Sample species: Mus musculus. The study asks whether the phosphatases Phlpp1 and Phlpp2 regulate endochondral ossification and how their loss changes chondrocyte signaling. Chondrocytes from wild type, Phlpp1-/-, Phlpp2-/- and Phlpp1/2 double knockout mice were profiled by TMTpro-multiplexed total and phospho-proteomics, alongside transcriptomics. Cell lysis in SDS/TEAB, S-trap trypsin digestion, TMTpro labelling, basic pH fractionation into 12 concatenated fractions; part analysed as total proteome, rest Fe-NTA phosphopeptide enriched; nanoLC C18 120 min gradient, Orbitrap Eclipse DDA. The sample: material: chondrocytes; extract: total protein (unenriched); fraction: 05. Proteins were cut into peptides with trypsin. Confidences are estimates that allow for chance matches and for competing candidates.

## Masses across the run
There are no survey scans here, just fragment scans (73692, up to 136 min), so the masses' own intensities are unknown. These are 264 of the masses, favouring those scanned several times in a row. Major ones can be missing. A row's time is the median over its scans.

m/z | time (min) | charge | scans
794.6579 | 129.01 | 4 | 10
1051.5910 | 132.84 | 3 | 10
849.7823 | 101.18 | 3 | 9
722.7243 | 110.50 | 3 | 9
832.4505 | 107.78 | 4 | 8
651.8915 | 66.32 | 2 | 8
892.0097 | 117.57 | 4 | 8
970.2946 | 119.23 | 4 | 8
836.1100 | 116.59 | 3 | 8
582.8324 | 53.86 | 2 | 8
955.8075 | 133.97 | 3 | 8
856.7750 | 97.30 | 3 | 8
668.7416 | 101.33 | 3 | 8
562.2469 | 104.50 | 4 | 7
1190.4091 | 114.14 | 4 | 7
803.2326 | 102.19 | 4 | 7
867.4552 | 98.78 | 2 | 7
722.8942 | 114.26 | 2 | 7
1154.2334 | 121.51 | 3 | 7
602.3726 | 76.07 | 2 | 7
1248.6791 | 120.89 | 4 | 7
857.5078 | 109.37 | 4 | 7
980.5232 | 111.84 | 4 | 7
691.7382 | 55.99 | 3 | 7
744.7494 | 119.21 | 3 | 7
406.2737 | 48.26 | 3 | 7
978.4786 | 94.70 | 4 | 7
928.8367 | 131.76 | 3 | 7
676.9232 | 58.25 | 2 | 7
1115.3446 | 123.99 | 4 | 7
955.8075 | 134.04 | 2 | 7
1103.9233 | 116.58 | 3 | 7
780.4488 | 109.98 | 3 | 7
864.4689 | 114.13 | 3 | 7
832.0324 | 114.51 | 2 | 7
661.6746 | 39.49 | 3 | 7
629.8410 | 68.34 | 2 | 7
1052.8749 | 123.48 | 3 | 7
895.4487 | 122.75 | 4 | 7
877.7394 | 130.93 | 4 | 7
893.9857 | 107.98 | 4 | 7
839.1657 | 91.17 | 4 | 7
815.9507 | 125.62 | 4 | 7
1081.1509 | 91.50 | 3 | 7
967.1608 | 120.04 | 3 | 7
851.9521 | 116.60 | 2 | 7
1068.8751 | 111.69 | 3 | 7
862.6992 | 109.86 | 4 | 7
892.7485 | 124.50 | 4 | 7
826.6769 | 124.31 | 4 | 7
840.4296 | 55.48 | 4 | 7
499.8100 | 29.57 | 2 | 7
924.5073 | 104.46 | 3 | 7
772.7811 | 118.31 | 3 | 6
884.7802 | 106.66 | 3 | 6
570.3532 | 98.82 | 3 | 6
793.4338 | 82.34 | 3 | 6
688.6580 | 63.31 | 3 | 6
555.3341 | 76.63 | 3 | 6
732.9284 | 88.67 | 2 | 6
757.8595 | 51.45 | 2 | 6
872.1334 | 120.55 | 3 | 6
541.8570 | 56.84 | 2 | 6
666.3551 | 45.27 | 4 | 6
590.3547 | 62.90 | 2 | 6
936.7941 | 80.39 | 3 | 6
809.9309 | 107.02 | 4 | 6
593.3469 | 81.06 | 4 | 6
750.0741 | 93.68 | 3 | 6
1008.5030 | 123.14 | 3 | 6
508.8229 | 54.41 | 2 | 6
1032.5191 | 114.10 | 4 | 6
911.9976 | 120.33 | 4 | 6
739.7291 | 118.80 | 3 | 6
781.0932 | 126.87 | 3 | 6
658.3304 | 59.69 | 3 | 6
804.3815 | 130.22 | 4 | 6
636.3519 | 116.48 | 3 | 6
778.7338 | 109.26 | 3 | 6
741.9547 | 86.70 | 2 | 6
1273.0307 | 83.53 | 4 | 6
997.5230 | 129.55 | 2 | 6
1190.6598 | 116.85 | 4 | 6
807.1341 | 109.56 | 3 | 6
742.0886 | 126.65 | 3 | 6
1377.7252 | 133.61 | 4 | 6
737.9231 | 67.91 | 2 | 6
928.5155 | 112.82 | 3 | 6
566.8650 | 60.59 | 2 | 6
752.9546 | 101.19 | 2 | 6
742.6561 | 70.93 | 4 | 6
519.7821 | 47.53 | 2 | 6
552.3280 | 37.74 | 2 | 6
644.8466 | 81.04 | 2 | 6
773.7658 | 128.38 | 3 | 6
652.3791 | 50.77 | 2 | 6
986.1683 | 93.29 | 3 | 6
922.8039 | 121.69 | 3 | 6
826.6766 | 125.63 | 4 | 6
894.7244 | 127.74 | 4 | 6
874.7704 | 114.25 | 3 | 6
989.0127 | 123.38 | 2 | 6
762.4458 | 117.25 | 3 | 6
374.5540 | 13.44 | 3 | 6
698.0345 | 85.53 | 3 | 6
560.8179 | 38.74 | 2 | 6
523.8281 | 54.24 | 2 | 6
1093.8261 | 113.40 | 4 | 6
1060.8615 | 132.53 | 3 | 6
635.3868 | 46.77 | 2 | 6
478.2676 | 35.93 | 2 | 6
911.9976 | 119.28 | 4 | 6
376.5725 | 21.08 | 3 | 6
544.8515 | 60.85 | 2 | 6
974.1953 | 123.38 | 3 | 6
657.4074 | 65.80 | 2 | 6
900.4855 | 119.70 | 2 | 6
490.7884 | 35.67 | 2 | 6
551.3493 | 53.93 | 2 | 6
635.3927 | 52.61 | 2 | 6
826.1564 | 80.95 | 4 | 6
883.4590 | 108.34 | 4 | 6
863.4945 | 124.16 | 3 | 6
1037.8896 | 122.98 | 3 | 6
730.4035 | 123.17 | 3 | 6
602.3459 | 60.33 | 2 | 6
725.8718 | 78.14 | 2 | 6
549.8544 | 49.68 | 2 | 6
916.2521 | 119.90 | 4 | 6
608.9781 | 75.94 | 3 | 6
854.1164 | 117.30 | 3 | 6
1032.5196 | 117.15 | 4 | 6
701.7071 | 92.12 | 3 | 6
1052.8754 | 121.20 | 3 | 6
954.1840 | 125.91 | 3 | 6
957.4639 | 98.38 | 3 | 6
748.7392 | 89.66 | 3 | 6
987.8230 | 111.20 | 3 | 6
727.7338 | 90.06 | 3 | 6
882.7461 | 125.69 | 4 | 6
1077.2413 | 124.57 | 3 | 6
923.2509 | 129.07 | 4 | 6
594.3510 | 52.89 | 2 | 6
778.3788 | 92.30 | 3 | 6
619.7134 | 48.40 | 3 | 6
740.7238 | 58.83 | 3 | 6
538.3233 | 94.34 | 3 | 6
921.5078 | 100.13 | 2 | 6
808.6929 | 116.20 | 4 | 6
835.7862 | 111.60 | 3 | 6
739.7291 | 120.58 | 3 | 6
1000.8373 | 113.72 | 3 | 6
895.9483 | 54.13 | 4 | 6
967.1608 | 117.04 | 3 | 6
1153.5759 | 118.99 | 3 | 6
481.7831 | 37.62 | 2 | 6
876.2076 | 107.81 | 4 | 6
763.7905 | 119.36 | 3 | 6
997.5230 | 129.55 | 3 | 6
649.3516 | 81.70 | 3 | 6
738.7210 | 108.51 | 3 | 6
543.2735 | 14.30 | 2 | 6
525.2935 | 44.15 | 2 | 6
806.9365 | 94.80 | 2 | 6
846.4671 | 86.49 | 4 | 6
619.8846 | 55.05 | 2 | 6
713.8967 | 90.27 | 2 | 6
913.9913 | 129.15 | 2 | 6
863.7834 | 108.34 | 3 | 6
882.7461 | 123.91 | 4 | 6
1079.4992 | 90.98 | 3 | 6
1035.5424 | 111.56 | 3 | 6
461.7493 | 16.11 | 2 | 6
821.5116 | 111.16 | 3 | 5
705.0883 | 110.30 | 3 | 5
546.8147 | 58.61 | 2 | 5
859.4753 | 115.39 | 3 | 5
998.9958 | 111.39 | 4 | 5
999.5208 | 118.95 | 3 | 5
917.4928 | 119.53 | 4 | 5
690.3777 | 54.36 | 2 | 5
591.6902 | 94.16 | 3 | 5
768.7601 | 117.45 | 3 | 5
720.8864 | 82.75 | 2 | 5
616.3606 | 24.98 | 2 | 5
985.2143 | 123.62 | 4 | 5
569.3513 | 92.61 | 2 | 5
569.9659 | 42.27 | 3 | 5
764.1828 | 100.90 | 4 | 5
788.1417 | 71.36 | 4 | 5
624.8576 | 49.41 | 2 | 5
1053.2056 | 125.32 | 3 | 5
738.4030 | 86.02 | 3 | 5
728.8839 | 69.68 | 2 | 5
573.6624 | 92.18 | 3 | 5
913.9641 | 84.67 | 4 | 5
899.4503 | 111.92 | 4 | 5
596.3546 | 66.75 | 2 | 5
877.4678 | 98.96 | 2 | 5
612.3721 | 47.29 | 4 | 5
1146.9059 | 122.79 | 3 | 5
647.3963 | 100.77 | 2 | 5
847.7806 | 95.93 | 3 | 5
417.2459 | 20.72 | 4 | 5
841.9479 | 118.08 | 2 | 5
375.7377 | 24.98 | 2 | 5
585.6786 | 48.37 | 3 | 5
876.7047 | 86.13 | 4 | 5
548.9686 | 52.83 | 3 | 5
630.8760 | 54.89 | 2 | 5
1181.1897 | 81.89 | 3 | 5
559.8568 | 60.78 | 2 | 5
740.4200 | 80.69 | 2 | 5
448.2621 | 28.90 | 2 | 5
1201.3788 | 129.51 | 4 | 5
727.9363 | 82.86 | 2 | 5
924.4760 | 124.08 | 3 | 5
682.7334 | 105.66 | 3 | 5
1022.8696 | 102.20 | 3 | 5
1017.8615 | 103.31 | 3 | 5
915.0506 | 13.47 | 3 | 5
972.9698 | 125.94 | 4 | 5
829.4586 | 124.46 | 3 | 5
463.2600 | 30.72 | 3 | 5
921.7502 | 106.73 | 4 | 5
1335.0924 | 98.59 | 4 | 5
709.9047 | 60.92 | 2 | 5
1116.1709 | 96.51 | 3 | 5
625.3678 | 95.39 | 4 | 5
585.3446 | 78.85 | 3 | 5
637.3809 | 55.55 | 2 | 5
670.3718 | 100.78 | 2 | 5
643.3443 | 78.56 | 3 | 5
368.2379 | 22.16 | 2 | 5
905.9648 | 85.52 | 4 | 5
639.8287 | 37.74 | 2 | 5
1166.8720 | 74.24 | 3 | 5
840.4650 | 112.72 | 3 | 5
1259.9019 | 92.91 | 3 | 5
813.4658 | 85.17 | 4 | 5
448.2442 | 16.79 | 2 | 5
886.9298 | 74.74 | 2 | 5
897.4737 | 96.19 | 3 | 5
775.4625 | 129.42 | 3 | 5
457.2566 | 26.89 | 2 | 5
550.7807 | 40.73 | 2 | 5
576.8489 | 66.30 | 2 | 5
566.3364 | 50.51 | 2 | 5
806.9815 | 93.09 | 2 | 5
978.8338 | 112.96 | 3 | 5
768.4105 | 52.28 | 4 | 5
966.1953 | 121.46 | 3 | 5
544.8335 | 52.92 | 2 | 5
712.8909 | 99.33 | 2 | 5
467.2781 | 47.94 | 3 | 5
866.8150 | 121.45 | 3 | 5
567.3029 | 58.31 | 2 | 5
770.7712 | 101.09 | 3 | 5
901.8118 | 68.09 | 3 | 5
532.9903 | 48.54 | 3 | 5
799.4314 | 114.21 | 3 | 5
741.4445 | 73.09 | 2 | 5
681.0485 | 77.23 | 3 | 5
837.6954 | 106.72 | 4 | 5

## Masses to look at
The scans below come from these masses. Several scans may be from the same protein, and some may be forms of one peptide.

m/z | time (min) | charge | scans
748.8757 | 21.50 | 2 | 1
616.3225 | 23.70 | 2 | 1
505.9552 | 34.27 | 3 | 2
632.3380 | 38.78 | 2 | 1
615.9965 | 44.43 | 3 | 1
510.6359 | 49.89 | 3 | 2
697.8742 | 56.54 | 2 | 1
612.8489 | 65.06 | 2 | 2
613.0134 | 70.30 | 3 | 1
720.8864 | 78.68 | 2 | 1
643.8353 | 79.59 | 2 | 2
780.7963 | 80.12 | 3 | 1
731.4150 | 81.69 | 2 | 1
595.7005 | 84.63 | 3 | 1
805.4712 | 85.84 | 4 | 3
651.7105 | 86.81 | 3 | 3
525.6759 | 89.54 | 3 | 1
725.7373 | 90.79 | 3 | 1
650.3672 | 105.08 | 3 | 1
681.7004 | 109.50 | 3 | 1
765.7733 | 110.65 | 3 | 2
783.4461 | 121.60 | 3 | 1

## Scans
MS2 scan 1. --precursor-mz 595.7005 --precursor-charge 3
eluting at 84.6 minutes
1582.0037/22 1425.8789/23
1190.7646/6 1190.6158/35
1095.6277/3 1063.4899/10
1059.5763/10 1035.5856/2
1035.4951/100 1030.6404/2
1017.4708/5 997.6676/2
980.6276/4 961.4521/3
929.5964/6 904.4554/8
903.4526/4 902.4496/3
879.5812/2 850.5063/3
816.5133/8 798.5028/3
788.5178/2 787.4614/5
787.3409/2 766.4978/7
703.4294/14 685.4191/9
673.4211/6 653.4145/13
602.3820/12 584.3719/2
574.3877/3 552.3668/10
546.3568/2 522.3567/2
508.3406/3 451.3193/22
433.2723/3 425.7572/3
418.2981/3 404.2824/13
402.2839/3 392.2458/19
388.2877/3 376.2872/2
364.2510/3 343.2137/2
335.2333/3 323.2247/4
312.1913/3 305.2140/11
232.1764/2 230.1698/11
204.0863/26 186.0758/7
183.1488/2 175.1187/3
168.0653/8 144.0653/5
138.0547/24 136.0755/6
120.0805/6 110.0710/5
Leading candidate: [+304.2071]-SPITIITTK[+304.2071] plus O-linked sugar of composition HexNAc1 (+203.079 Da), site not determined
Conf.: fairly confident
Not ruled out: nothing close
From: Host cell factor 1 (Hcfc1, Q61191)
Assigned peaks:
ion	m/z
ox HexNAc fragment	138.0547
ox HexNAc fragment	144.0653
ox HexNAc-2H2O	168.0653
ox HexNAc-H2O	186.0758
ox HexNAc	204.0863
cleaved tag	305.2140
internal PIT	312.1913
a_1	364.2510
b_1	392.2458
y_1	451.3193
y_2	552.3668
a_3	574.3877
b_3-H2O	584.3719
b_3	602.3820
y_3	653.4145
b_4-H2O	685.4191
b_4	703.4294
y_4	766.4978
a_5	788.5178
b_5-H2O	798.5028
b_5	816.5133
y_5	879.5812
b_6	929.5964
y_6	980.6276
b_7	1030.6404
y_8	1190.7646
Y0	1582.0037

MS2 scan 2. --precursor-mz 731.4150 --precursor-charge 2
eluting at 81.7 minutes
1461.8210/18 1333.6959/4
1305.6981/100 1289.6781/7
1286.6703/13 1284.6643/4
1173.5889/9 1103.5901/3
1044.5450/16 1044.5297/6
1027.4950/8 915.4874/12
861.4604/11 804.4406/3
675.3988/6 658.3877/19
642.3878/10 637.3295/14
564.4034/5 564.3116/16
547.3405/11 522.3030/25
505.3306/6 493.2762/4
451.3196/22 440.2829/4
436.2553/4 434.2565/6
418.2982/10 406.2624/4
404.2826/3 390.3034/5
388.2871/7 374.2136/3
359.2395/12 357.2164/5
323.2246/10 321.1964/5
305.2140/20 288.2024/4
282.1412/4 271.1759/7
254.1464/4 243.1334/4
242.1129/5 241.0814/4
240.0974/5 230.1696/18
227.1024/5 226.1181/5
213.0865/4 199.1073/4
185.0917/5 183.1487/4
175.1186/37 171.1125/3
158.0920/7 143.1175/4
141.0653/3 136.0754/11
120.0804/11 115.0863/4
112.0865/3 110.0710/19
Leading candidate: [+304.2071]-LEQEGLEALR
Conf.: confident
Not ruled out: nothing close
From: Secernin-2 (Scrn2, Q8VCA8)
Assigned peaks:
ion	m/z
immonium R-NH3	112.0865
y_1-NH3	158.0920
y_1	175.1186
y_2-NH3	271.1759
y_2	288.2024
cleaved tag	305.2140
y_3	359.2395
a_1	390.3034
b_1	418.2982
b_2	547.3405
y_6	658.3877
b_3	675.3988
b_4	804.4406
b_5	861.4604
y_8	915.4874
y_9-NH3	1027.4950
y_9	1044.5297
b_7	1103.5901
precursor	1461.8210

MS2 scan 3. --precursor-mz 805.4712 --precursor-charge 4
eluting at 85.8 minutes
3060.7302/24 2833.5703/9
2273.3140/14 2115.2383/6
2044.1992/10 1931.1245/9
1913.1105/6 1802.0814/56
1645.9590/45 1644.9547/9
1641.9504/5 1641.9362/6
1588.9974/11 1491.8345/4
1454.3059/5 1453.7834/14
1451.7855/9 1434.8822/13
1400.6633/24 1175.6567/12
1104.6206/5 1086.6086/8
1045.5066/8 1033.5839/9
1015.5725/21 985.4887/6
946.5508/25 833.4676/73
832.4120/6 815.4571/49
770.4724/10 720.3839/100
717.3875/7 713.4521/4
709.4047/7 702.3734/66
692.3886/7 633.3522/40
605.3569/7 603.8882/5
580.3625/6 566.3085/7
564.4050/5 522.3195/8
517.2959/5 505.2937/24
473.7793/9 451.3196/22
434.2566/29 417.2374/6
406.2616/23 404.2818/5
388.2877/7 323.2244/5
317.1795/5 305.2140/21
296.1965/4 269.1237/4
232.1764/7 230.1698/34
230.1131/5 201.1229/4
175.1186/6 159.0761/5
Leading candidate: [+304.2071]-EAQSLISAAIEP[+15.9949]DK[+304.2071]K[+304.2071]EEK[+304.2071]
Conf.: leaning
Not ruled out: nothing close
From: Serine and arginine-rich splicing factor 11 (Srsf11, E9Q6E5), if the peptide is right
Assigned peaks:
ion	m/z
internal SA	159.0761
internal SL	201.1229
internal SAA	230.1131
cleaved tag	305.2140
a_1	406.2616
b_1	434.2566
y_1	451.3196
b_2	505.2937
y_2	580.3625
a_3	605.3569
b_3	633.3522
a_4	692.3886
b_4-H2O	702.3734
y_3	709.4047
b_4	720.3839
b_5-H2O	815.4571
b_5	833.4676
b_6	946.5508
b_7-H2O	1015.5725
b_7	1033.5839
b_8-H2O	1086.6086
b_8	1104.6206
b_9	1175.6567
y_7	1802.0814
y_8-H2O	1913.1105
y_8	1931.1245
y_9	2044.1992
y_10	2115.2383
y_12	2273.3140

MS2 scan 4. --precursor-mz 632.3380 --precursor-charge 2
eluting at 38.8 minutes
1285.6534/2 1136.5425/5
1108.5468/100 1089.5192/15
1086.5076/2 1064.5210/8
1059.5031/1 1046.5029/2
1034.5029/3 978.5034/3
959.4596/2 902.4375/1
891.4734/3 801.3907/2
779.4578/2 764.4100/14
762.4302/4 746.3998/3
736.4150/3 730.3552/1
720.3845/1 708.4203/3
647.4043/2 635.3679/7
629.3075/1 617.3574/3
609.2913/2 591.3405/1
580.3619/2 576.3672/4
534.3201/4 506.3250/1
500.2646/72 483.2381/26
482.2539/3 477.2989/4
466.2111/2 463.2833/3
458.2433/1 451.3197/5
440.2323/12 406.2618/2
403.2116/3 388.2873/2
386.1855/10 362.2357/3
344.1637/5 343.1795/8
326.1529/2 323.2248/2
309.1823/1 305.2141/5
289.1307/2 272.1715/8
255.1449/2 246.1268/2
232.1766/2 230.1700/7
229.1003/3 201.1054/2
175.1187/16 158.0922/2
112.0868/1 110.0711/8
Leading candidate: [+304.2071]-GTATEPPMR
Conf.: confident
Not ruled out: nothing close
From: CTTNBP2 N-terminal-like protein (Cttnbp2nl, Q99LJ0)
Assigned peaks:
ion	m/z
immonium R-NH3	112.0868
y_1-NH3	158.0922
y_1	175.1187
internal PM-CO	201.1054
internal PM	229.1003
y_2-NH3	289.1307
cleaved tag	305.2141
internal PPM	326.1529
b_1	362.2357
y_3-NH3	386.1855
y_3	403.2116
b_2	463.2833
y_4-H2O	482.2539
y_4-NH3	483.2381
y_4	500.2646
a_3	506.3250
b_3	534.3201
b_4-H2O	617.3574
y_5	629.3075
b_4	635.3679
y_6	730.3552
a_5	736.4150
b_5-H2O	746.3998
b_5	764.4100
y_7	801.3907
y_8	902.4375

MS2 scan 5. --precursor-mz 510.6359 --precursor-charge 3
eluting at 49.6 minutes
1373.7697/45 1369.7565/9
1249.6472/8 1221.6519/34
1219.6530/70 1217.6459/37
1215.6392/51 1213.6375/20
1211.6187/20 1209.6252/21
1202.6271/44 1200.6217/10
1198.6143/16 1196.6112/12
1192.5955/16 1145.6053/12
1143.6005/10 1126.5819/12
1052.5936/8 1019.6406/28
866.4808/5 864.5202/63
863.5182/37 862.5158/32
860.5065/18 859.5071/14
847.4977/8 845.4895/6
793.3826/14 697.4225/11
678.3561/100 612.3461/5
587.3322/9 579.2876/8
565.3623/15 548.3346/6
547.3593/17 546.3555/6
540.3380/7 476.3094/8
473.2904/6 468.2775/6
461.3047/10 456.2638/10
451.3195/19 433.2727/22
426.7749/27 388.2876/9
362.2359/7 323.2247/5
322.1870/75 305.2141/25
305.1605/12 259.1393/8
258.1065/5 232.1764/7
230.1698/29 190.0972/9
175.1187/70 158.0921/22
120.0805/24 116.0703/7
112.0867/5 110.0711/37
Leading candidate: [+304.2071]-K[+304.2071]DVQEFR
Conf.: confident
Not ruled out: nothing close
From: Ribosomal L1 domain-containing protein 1 (Rsl1d1, Q8BVY0)
Assigned peaks:
ion	m/z
immonium R-NH3	112.0867
immonium F	120.0805
y_1-NH3	158.0921
y_1	175.1187
y_2-NH3	305.1605
cleaved tag	305.2141
y_2	322.1870
b_2(2+)	426.7749
b_3(2+)	476.3094
b_4(2+)	540.3380
y_4	579.2876
y_5	678.3561
y_6	793.3826

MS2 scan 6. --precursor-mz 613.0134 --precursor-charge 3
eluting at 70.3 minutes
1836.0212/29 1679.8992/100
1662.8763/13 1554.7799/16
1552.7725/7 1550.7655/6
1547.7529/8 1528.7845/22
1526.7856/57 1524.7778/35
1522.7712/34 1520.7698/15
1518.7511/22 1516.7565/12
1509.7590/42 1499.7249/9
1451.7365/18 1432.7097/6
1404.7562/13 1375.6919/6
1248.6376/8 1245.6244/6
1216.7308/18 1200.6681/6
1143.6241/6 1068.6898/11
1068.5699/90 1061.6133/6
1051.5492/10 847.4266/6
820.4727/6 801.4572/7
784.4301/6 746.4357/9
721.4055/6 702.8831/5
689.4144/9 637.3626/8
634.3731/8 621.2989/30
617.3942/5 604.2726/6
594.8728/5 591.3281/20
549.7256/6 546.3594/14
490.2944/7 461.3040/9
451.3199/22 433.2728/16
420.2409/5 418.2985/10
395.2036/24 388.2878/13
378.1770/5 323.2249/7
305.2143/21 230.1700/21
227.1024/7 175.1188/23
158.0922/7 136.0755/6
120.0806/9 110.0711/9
Leading candidate: [+304.2071]-QGFFK[+304.2071]PEYGR
Conf.: confident
Not ruled out: nothing close
From: Valine--tRNA ligase (Vars1, Q9Z1Q9)
Assigned peaks:
ion	m/z
immonium F	120.0806
immonium Y	136.0755
y_1-NH3	158.0922
y_1	175.1188
cleaved tag	305.2143
y_3-NH3	378.1770
y_3	395.2036
b_1	433.2728
b_2	490.2944
y_5-NH3	604.2726
y_5	621.2989
b_3	637.3626
y_9(2+)	702.8831
b_4	784.4301
y_7	1200.6681
b_5	1216.7308
y_9	1404.7562

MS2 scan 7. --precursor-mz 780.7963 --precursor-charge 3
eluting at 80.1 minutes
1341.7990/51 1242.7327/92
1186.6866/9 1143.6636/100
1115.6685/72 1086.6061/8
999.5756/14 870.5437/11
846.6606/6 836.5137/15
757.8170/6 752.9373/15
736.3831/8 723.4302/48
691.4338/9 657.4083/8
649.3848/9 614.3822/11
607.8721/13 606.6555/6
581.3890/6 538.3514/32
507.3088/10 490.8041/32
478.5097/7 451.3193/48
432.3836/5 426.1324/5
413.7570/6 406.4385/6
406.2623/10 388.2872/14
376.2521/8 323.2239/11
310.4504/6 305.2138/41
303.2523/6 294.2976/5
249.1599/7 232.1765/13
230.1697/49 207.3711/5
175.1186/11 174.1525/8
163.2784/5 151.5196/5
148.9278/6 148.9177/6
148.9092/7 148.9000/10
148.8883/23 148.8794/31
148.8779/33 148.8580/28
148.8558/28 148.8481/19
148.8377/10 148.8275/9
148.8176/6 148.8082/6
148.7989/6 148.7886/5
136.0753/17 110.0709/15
Leading candidate: [+304.2071]-K[+304.2071]ENYVVYLGQSK[+304.2071]
Conf.: confident
Not ruled out: nothing close
From: Urokinase-type plasminogen activator (Plau, P06869)
Assigned peaks:
ion	m/z
immonium Y	136.0753
cleaved tag	305.2138
y_1	451.3193
b_3(2+)	490.8041
y_2	538.3514
y_3-NH3	649.3848
y_4	723.4302
b_7(2+)	752.9373
y_5	836.5137
y_6	999.5756
a_4	1115.6685
b_4	1143.6636
b_5	1242.7327
b_6	1341.7990

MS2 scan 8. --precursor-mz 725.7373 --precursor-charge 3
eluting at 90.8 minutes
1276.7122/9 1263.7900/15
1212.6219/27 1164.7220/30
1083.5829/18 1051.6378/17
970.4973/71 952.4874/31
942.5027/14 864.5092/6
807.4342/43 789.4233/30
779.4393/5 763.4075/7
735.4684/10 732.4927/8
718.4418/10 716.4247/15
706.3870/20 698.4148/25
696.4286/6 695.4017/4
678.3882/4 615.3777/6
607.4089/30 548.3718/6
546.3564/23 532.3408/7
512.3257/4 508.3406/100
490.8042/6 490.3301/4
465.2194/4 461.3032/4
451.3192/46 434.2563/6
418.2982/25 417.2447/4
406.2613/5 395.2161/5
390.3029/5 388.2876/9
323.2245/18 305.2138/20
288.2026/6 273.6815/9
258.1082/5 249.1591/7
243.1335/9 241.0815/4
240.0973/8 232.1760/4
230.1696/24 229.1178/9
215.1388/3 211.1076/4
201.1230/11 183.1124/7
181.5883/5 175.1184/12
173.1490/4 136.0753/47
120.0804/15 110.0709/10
Leading candidate: [+304.2071]-LQC[+57.0215]TYIEVEQVGK[+304.2071]
Conf.: confident
Not ruled out: nothing close
From: Secernin-2 (Scrn2, Q8VCA8)
Assigned peaks:
ion	m/z
immonium Y	136.0753
internal EV-CO	201.1230
internal EV-H2O	211.1076
internal IE-CO	215.1388
internal EV	229.1178
internal EQ-H2O	240.0973
internal IE	243.1335
internal EQ	258.1082
cleaved tag	305.2138
a_1	390.3029
b_1	418.2982
y_1	451.3192
y_2-H2O	490.3301
y_2	508.3406
b_2	546.3564
y_3	607.4089
a_3	678.3882
b_3	706.3870
y_4-NH3	718.4418
y_4	735.4684
a_4	779.4393
b_4-H2O	789.4233
b_4	807.4342
y_5	864.5092
a_5	942.5027
b_5-H2O	952.4874
b_5	970.4973
b_6	1083.5829
b_7	1212.6219

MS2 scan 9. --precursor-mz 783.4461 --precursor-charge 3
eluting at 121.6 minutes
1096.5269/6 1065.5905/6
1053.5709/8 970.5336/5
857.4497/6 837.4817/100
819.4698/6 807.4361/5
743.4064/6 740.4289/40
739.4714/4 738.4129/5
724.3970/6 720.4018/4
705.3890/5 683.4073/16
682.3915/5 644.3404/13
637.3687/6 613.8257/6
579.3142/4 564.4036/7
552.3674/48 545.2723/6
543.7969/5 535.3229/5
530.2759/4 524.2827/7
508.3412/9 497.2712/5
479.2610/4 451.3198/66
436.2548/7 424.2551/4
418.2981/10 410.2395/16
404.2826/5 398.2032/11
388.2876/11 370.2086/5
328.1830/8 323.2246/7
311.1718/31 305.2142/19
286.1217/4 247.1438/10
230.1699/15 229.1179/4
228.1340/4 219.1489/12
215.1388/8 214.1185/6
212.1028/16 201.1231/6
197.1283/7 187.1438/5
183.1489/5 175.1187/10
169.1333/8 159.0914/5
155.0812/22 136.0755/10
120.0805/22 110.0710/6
Leading candidate: VFSPNVVNLTLVDLPGMTK[+304.2071]
Conf.: confident
Not ruled out: nothing close
From: Dynamin-1-like protein (Dnm1l, Q8K1M6)
Assigned peaks:
ion	m/z
immonium F	120.0805
internal PG	155.0812
internal LT-CO	187.1438
internal LT-H2O	197.1283
internal DL-CO	201.1231
internal PN	212.1028
internal NV	214.1185
internal LT	215.1388
a_2	219.1489
internal NL	228.1340
internal DL	229.1179
b_2	247.1438
internal PGM	286.1217
cleaved tag	305.2142
internal PNV	311.1718
internal SPNV	398.2032
y_5-H2O(2+)	410.2395
y_1	451.3198
internal PNVVN	524.2827
b_5	545.2723
y_2	552.3674
internal PNVVNL	637.3687
b_6	644.3404
y_3	683.4073
y_4	740.4289
b_7	743.4064
y_5-H2O	819.4698
y_5	837.4817
b_8	857.4497
b_9	970.5336
b_10-H2O	1053.5709
y_7	1065.5905

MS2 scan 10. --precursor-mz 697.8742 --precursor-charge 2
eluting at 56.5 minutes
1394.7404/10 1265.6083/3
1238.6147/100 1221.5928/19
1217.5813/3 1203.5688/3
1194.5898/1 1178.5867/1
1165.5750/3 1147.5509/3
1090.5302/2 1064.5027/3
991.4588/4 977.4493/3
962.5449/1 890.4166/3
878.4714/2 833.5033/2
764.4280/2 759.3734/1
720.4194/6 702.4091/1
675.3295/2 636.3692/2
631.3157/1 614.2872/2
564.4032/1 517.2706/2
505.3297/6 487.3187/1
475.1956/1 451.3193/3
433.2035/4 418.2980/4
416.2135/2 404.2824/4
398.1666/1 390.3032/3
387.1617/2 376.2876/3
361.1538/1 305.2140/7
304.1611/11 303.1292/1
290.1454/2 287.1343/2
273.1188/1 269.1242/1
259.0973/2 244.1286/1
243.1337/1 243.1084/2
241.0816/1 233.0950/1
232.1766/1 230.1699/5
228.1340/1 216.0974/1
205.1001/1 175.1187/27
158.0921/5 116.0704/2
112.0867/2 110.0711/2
Leading candidate: [+304.2071]-LSSQLEEER
Conf.: fairly confident
Not ruled out: nothing close
From: CTTNBP2 N-terminal-like protein (Cttnbp2nl, Q99LJ0)
Assigned peaks:
ion	m/z
immonium R-NH3	112.0867
y_1-NH3	158.0921
y_1	175.1187
y_2-NH3	287.1343
internal SSQ	303.1292
y_2	304.1611
cleaved tag	305.2140
a_1	390.3032
internal SSQL	416.2135
b_1	418.2980
y_3	433.2035
b_2-H2O	487.3187
b_2	505.3297
y_5	675.3295
b_4-H2O	702.4091
b_4	720.4194
b_5	833.5033
y_7	890.4166
b_6	962.5449
y_8	977.4493
precursor	1394.7404
Likely interfering peptide: [+304.2071]-VTMQNLNDR [z=2] - y_2 290.1454, y_4 517.2706, y_5 631.3157, b_3 636.3692, y_6 759.3734, b_4 764.4280, b_5 878.4714, y_8 991.4588

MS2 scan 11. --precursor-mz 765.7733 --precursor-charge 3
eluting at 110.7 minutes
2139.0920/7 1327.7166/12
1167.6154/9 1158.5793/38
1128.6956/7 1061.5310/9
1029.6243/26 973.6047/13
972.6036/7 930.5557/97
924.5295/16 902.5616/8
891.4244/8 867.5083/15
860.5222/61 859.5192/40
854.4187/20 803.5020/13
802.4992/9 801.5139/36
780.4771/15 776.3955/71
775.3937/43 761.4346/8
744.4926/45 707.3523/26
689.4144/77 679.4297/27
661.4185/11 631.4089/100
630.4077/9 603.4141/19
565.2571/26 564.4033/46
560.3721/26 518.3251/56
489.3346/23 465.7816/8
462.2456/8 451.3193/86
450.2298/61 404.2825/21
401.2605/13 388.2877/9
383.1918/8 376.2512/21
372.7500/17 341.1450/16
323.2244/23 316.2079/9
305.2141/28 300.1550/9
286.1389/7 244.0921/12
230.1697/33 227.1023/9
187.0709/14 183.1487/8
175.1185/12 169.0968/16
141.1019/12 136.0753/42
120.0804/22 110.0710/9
Leading candidate: [+304.2071]-VNIIGEVVDQGSTDLK[+304.2071]
Conf.: confident
Not ruled out: nothing close
From: Gamma-adducin (Add3, Q9QYB5)
Assigned peaks:
ion	m/z
internal GEV	286.1389
internal IGE	300.1550
cleaved tag	305.2141
b_1	404.2825
y_1	451.3193
b_2	518.3251
y_2	564.4033
a_3	603.4141
b_3	631.4089
y_3-H2O	661.4185
y_3	679.4297
b_4	744.4926
y_4	780.4771
b_5	801.5139
y_5	867.5083
a_6	902.5616
y_6	924.5295
b_6	930.5557
b_7	1029.6243
b_8	1128.6956
y_8	1167.6154
Likely interfering peptide: [+304.2071]-AIAELGIYPAVDPLDSTSR [z=3] - y_1 175.1185, y_4 450.2298, b_2 489.3346, b_3 560.3721, y_5 565.2571, b_4 689.4144, y_7 775.3937, b_5 802.4992, b_6 859.5192, b_7 972.6036

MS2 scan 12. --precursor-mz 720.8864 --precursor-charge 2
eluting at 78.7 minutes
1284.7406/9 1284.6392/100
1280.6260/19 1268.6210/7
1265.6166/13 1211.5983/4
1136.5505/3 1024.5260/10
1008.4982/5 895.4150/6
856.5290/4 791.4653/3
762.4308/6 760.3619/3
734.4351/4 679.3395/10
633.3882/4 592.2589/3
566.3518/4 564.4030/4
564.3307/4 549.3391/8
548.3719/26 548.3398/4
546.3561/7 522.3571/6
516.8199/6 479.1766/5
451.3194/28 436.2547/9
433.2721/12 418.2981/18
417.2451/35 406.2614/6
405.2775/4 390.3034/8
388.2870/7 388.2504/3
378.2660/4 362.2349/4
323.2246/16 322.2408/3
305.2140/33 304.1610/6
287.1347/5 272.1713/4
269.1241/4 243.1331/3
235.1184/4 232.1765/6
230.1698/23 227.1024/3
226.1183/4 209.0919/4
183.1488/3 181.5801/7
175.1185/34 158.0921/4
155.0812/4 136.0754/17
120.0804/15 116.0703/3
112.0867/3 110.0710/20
Leading candidate: [+304.2071]-QLSEFDIER
Conf.: confident
Not ruled out: nothing close
From: CTTNBP2 N-terminal-like protein (Cttnbp2nl, Q99LJ0)
Assigned peaks:
ion	m/z
immonium R-NH3	112.0867
immonium F	120.0804
y_1-NH3	158.0921
y_1	175.1185
y_2-NH3	287.1347
y_2	304.1610
cleaved tag	305.2140
a_1	405.2775
y_3	417.2451
b_1	433.2721
internal SEFD	479.1766
b_2	546.3561
b_3	633.3882
y_5	679.3395
a_4	734.4351
b_4	762.4308
y_7	895.4150
y_8	1008.4982
b_6	1024.5260

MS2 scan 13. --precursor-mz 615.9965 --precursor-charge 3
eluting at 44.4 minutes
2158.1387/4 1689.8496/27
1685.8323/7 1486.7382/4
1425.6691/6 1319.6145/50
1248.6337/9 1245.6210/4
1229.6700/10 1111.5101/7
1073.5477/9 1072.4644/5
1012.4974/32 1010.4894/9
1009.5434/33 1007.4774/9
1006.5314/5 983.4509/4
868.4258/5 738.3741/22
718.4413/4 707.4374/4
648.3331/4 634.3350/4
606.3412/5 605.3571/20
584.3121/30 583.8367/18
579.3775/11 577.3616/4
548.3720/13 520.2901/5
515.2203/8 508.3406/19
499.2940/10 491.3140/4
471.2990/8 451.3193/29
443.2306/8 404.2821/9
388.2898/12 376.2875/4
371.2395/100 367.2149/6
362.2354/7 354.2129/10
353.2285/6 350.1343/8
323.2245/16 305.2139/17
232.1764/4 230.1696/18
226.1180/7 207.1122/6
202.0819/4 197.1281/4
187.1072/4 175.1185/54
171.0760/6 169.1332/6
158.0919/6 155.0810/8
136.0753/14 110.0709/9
Leading candidate: [+304.2071]-VSNIQDENRDPVR
Conf.: confident
Not ruled out: nothing close
From: Inner centromere protein (Incenp, Q9WU62)
Assigned peaks:
ion	m/z
y_1-NH3	158.0919
y_1	175.1185
cleaved tag	305.2139
y_3-H2O	353.2285
y_3-NH3	354.2129
y_3	371.2395
a_1	376.2875
b_1	404.2821
y_7(2+)	443.2306
b_2	491.3140
internal DENR	515.2203
a_3	577.3616
b_3	605.3571
b_4	718.4413
b_10(2+)	738.3741
y_7-NH3	868.4258
y_8-NH3	983.4509
b_7-NH3	1073.5477
y_9-NH3	1111.5101
y_12-NH3	1425.6691

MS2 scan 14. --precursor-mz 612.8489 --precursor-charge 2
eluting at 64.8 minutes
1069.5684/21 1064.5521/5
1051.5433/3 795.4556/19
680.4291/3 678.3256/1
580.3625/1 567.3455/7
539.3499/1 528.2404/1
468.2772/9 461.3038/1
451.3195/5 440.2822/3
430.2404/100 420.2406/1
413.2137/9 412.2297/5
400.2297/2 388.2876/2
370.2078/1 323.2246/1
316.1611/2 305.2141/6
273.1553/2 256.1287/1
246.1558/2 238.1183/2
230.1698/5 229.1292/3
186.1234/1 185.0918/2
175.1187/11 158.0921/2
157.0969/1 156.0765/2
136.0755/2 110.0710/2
Leading candidate: [+304.2071]-YVLDPSAR
Conf.: confident
Not ruled out: nothing close
From: Valine--tRNA ligase (Vars1, Q9Z1Q9)
Assigned peaks:
ion	m/z
immonium Y	136.0755
internal PS-CO	157.0969
y_1-NH3	158.0921
y_1	175.1187
internal PS	185.0918
y_2-NH3	229.1292
internal PSA-H2O	238.1183
y_2	246.1558
internal PSA	256.1287
cleaved tag	305.2141
y_3-NH3	316.1611
y_7-H2O(2+)	370.2078
y_4-H2O	412.2297
y_4-NH3	413.2137
y_4	430.2404
a_1	440.2822
b_1	468.2772
y_5-NH3	528.2404
a_2	539.3499
b_2	567.3455
b_3	680.4291
b_4	795.4556

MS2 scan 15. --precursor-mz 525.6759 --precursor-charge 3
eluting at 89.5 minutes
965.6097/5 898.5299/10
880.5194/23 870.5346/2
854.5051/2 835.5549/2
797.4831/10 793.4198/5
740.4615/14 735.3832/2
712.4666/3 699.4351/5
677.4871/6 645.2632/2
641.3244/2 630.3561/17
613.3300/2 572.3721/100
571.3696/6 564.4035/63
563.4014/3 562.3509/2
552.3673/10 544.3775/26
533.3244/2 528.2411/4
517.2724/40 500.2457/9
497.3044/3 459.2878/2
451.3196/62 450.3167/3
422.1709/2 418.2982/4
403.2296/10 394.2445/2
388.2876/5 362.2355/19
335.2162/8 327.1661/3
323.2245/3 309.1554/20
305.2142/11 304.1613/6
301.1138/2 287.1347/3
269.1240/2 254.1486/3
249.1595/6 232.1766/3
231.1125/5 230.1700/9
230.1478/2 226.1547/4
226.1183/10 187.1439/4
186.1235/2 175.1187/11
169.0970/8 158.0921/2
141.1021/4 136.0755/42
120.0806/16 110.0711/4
Leading candidate: [+304.2071]-GPLPAGTILK[+304.2071]
Conf.: confident
Not ruled out: nothing close
From: Host cell factor 1 (Hcfc1, Q61191)
Assigned peaks:
ion	m/z
internal PA-CO	141.1021
internal PA	169.0970
internal PAG	226.1183
cleaved tag	305.2142
internal PAGT	327.1661
b_1	362.2355
y_1	451.3196
b_2	459.2878
a_3	544.3775
y_2	564.4035
b_3	572.3721
y_3	677.4871
a_5	712.4666
b_5	740.4615
b_6	797.4831
y_5	835.5549
a_7	870.5346
b_7-H2O	880.5194
b_7	898.5299

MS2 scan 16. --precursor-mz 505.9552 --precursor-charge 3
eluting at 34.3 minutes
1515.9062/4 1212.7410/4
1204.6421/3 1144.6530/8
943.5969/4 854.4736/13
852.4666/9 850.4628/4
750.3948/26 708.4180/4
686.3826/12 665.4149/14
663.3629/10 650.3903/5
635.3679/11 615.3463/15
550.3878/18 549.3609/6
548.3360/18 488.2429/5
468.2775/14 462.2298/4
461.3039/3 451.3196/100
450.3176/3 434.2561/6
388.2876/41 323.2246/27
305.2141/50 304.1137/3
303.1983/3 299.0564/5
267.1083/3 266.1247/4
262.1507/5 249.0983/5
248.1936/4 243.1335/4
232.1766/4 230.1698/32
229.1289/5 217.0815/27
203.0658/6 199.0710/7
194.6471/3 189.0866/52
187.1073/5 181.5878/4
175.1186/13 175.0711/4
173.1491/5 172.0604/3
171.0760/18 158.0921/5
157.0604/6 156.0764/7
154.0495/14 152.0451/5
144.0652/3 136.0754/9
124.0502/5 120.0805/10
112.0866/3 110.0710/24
Leading candidate: SESDK[+304.2071]DVK[+304.2071]
Conf.: confident
Not ruled out: nothing close
From: Serine and arginine-rich splicing factor 11 (Srsf11, E9Q6E5)
Assigned peaks:
ion	m/z
a_2	189.0866
b_2-H2O	199.0710
b_2	217.0815
b_3	304.1137
cleaved tag	305.2141
y_1	451.3196
y_4(2+)	549.3609
y_2	550.3878
internal SDK[+304.2071]	635.3679
y_6(2+)	650.3903
internal DK[+304.2071]D	663.3629
y_3	665.4149
internal SDK[+304.2071]D	750.3948
y_5	1212.7410

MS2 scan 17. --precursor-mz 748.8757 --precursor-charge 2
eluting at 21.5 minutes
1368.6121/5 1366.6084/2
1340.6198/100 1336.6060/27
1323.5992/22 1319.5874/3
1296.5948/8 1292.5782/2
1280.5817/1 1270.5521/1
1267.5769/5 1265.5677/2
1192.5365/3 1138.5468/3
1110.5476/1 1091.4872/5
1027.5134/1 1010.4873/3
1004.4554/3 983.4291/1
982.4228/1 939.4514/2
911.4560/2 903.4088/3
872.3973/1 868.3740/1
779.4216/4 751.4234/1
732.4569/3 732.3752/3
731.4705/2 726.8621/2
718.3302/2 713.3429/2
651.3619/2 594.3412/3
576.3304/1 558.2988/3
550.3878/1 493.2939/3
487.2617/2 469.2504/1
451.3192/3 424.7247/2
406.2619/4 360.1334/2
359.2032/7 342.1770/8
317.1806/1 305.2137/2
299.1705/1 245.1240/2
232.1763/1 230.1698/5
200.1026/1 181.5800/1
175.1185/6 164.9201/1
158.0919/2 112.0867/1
Leading candidate: [+304.2071]-TSTGQC[+57.0215]AQPSR
Conf.: confident
Not ruled out: nothing close
From: Urokinase-type plasminogen activator (Plau, P06869)
Assigned peaks:
ion	m/z
immonium R-NH3	112.0867
y_1-NH3	158.0919
y_1	175.1185
y_2-NH3	245.1240
cleaved tag	305.2137
y_3-NH3	342.1770
y_3	359.2032
internal QC[+57.0215]A	360.1334
b_1	406.2619
y_4-H2O	469.2504
y_4	487.2617
b_2	493.2939
y_5	558.2988
b_3-H2O	576.3304
b_3	594.3412
b_4	651.3619
y_6	718.3302
a_5	751.4234
b_5	779.4216
y_8	903.4088
a_6	911.4560
b_6	939.4514
y_9	1004.4554
b_7	1010.4873
y_10	1091.4872
a_8	1110.5476
b_8	1138.5468

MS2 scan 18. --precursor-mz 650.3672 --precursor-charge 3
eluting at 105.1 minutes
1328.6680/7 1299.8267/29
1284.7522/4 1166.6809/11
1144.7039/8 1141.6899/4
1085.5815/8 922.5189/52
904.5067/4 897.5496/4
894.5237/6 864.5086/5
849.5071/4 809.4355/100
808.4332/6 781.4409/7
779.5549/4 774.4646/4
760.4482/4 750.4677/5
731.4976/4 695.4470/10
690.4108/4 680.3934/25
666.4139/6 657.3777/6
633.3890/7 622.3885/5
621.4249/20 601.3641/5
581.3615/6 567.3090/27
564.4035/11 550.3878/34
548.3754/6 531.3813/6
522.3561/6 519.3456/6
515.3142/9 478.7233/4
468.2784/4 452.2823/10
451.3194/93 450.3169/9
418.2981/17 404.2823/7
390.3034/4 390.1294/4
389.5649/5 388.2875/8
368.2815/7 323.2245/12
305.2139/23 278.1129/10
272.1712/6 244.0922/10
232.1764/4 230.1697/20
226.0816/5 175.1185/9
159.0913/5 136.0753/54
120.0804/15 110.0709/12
Leading candidate: [+304.2071]-FDLELYNEAVK[+304.2071]
Conf.: confident
Not ruled out: nothing close
From: Replication protein A 14 kDa subunit (Rpa3, Q9CQ71)
Assigned peaks:
ion	m/z
immonium F	120.0804
immonium Y	136.0753
internal NE-H2O	226.0816
internal NE	244.0922
internal YN	278.1129
cleaved tag	305.2139
y_1	451.3194
b_1	452.2823
y_2	550.3878
b_2	567.3090
y_3	621.4249
b_3	680.3934
y_4	750.4677
a_4	781.4409
b_4	809.4355
y_5	864.5086
a_5	894.5237
b_5-H2O	904.5067
b_5	922.5189
b_6	1085.5815
b_8	1328.6680

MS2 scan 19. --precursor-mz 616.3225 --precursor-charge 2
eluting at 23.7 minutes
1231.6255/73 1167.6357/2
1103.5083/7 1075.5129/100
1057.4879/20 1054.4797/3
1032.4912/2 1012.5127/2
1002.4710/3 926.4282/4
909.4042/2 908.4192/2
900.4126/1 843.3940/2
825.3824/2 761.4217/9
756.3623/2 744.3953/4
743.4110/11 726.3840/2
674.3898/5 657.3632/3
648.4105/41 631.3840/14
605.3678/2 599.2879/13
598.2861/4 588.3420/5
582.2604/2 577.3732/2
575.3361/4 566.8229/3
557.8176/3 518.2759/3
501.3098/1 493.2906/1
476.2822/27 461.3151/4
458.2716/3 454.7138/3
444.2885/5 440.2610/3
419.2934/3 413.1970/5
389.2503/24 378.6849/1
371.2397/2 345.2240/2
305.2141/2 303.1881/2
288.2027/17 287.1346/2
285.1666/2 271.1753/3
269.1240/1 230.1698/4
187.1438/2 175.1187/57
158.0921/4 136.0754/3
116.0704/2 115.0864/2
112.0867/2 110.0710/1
Leading candidate: [+304.2071]-RGSC[+47.9847]STIR
Conf.: fairly confident
Not ruled out: nothing close
From: Ribosomal L1 domain-containing protein 1 (Rsl1d1, Q8BVY0)
Assigned peaks:
ion	m/z
immonium R-NH3	112.0867
y_1-NH3	158.0921
y_1	175.1187
y_2-NH3	271.1753
y_2	288.2027
cleaved tag	305.2141
y_3-H2O	371.2397
b_4(2+)	378.6849
y_3	389.2503
b_5-H2O(2+)	413.1970
y_4-H2O	458.2716
b_1	461.3151
y_4	476.2822
b_2-NH3	501.3098
a_3	577.3732
b_3-NH3	588.3420
b_3	605.3678
b_4	756.3623
b_5-H2O	825.3824
b_5	843.3940
b_6-H2O	926.4282

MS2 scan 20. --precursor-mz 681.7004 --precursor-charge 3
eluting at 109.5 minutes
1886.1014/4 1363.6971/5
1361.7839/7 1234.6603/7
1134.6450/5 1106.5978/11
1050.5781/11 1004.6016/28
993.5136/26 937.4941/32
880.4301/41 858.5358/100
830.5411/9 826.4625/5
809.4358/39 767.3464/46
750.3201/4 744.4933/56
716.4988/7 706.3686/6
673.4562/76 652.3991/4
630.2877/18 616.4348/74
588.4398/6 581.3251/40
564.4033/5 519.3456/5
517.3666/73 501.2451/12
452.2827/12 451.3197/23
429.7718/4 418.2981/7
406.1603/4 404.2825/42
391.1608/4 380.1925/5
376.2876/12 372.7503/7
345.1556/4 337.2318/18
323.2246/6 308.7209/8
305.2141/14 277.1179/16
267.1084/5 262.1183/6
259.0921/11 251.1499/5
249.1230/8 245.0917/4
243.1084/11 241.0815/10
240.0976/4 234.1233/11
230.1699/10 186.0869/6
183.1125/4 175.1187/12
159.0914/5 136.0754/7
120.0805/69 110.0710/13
Leading candidate: [+304.2071]-FEVEQLILHEYYR
Conf.: confident
Not ruled out: nothing close
From: Urokinase-type plasminogen activator (Plau, P06869)
Assigned peaks:
ion	m/z
immonium H	110.0710
immonium F	120.0805
immonium Y	136.0754
y_1	175.1187
cleaved tag	305.2141
internal LHE	380.1925
b_1	452.2827
y_3	501.2451
b_2	581.3251
y_4	630.2877
a_3	652.3991
y_5-NH3	750.3201
y_5	767.3464
b_4	809.4358
y_6	880.4301
b_5	937.4941
y_7	993.5136
b_6	1050.5781
y_8	1106.5978
y_9	1234.6603
y_10	1363.6971

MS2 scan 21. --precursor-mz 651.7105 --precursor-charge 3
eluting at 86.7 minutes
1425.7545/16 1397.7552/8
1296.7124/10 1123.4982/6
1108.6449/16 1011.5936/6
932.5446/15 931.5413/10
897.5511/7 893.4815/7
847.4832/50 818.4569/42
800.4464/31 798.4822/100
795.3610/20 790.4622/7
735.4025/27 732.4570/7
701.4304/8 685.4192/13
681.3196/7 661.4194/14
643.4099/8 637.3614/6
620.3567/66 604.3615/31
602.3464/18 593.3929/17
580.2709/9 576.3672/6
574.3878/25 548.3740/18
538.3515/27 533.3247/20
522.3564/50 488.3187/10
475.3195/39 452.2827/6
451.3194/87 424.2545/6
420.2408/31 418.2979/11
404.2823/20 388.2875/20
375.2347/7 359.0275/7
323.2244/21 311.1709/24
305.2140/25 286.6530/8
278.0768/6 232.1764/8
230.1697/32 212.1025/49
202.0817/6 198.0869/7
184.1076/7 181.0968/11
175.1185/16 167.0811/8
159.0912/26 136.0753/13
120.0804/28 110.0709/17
Leading candidate: [+304.2071]-DLSPTLLDNSAAK[+304.2071]
Conf.: confident
Not ruled out: nothing close
From: CTTNBP2 N-terminal-like protein (Cttnbp2nl, Q99LJ0)
Assigned peaks:
ion	m/z
cleaved tag	305.2140
b_1	420.2408
y_1	451.3194
y_2	522.3564
b_2	533.3247
y_3-NH3	576.3672
y_3	593.3929
b_3-H2O	602.3464
b_3	620.3567
a_5	790.4622
b_5-H2O	800.4464
b_5	818.4569
b_6	931.5413
Likely interfering peptide: [+304.2071]-VAVSADPNVPNVIVTR [z=3] - y_1 175.1185, y_3 375.2347, b_2 475.3195, y_4 488.3187, b_3 574.3878, b_4 661.4194, y_6 701.4304, b_5 732.4570, y_7 798.4822, b_6 847.4832, y_8 897.5511, y_9 1011.5936, y_10 1108.6449

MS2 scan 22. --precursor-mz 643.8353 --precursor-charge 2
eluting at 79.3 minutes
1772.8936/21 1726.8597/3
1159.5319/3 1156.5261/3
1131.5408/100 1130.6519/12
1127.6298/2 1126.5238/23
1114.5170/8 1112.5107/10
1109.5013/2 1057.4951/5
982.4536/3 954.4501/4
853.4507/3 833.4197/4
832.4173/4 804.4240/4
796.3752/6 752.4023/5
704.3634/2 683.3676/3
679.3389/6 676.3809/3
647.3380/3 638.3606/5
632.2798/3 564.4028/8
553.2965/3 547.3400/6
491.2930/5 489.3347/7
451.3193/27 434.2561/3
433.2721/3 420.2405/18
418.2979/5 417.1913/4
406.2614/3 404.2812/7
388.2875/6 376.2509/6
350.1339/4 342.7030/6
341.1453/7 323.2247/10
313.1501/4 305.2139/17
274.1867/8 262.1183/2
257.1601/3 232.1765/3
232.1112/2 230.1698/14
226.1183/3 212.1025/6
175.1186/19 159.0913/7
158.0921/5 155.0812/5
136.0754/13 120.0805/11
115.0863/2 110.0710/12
Leading candidate: [+304.2071]-WFNTC[+57.0215]VR
Conf.: confident
Not ruled out: nothing close
From: Valine--tRNA ligase (Vars1, Q9Z1Q9)
Assigned peaks:
ion	m/z
immonium F	120.0805
y_1-NH3	158.0921
immonium W	159.0913
y_1	175.1186
y_2-NH3	257.1601
y_2	274.1867
cleaved tag	305.2139
y_3-NH3	417.1913
b_1	491.2930
y_5-NH3	632.2798
b_2	638.3606
b_3	752.4023
y_6	796.3752
b_4	853.4507

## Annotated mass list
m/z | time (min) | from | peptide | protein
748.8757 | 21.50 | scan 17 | [+304.2071]-TSTGQC[+57.0215]AQPSR | Plau
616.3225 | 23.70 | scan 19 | [+304.2071]-RGSC[+47.9847]STIR | Rsl1d1
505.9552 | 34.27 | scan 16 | SESDK[+304.2071]DVK[+304.2071] | Srsf11
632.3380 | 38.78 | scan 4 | [+304.2071]-GTATEPPMR | Cttnbp2nl
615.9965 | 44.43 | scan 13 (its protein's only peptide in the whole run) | [+304.2071]-VSNIQDENRDPVR | Incenp (rests on one peptide)
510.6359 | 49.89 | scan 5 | [+304.2071]-K[+304.2071]DVQEFR | Rsl1d1
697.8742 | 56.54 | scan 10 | [+304.2071]-LSSQLEEER | Cttnbp2nl
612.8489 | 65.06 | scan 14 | [+304.2071]-YVLDPSAR | Vars1
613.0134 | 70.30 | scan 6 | [+304.2071]-QGFFK[+304.2071]PEYGR | Vars1
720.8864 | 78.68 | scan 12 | [+304.2071]-QLSEFDIER | Cttnbp2nl
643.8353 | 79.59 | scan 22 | [+304.2071]-WFNTC[+57.0215]VR | Vars1
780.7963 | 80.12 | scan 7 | [+304.2071]-K[+304.2071]ENYVVYLGQSK[+304.2071] | Plau
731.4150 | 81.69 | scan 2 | [+304.2071]-LEQEGLEALR | Scrn2
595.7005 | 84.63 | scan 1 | [+304.2071]-SPITIITTK[+304.2071], carrying O-linked sugar of composition HexNAc1 (+203.079 Da) at an undetermined site | Hcfc1
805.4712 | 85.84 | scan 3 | [+304.2071]-EAQSLISAAIEP[+15.9949]DK[+304.2071]K[+304.2071]EEK[+304.2071] (uncertain) | Srsf11, if the peptide is right
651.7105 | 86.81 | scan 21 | [+304.2071]-DLSPTLLDNSAAK[+304.2071] | Cttnbp2nl
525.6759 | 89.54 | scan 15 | [+304.2071]-GPLPAGTILK[+304.2071] | Hcfc1
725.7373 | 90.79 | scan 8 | [+304.2071]-LQC[+57.0215]TYIEVEQVGK[+304.2071] | Scrn2
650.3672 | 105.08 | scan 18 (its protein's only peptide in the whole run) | [+304.2071]-FDLELYNEAVK[+304.2071] | Rpa3 (rests on one peptide)
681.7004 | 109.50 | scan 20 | [+304.2071]-FEVEQLILHEYYR | Plau
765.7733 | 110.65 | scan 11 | [+304.2071]-VNIIGEVVDQGSTDLK[+304.2071] | Add3
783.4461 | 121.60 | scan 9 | VFSPNVVNLTLVDLPGMTK[+304.2071] | Dnm1l

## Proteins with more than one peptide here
- Scans 1 and 15: 2 peptides of Host cell factor 1 (Hcfc1, Q61191). These scans cover residues 714-723 and 794-802 of its 2045 residues.
- Scans 2 and 8: 2 peptides of Secernin-2 (Scrn2, Q8VCA8). These scans cover residues 57-69 and 386-395 of its 425 residues.
- Scans 4, 10, 12 and 21: 4 peptides of CTTNBP2 N-terminal-like protein (Cttnbp2nl, Q99LJ0). These scans cover residues 164-172, 238-246, 299-307 and 486-498 of its 638 residues.
- Scans 5 and 19: 2 peptides of Ribosomal L1 domain-containing protein 1 (Rsl1d1, Q8BVY0). These scans cover residues 207-214 and 414-420 of its 452 residues.
- Scans 6, 14 and 22: 3 peptides of Valine--tRNA ligase (Vars1, Q9Z1Q9). These scans cover residues 174-181, 190-196 and 315-324 of its 1263 residues.
- Scans 7, 17 and 20: 3 peptides of Urokinase-type plasminogen activator (Plau, P06869). These scans cover residues 234-245, 256-268 and 285-295 of its 433 residues.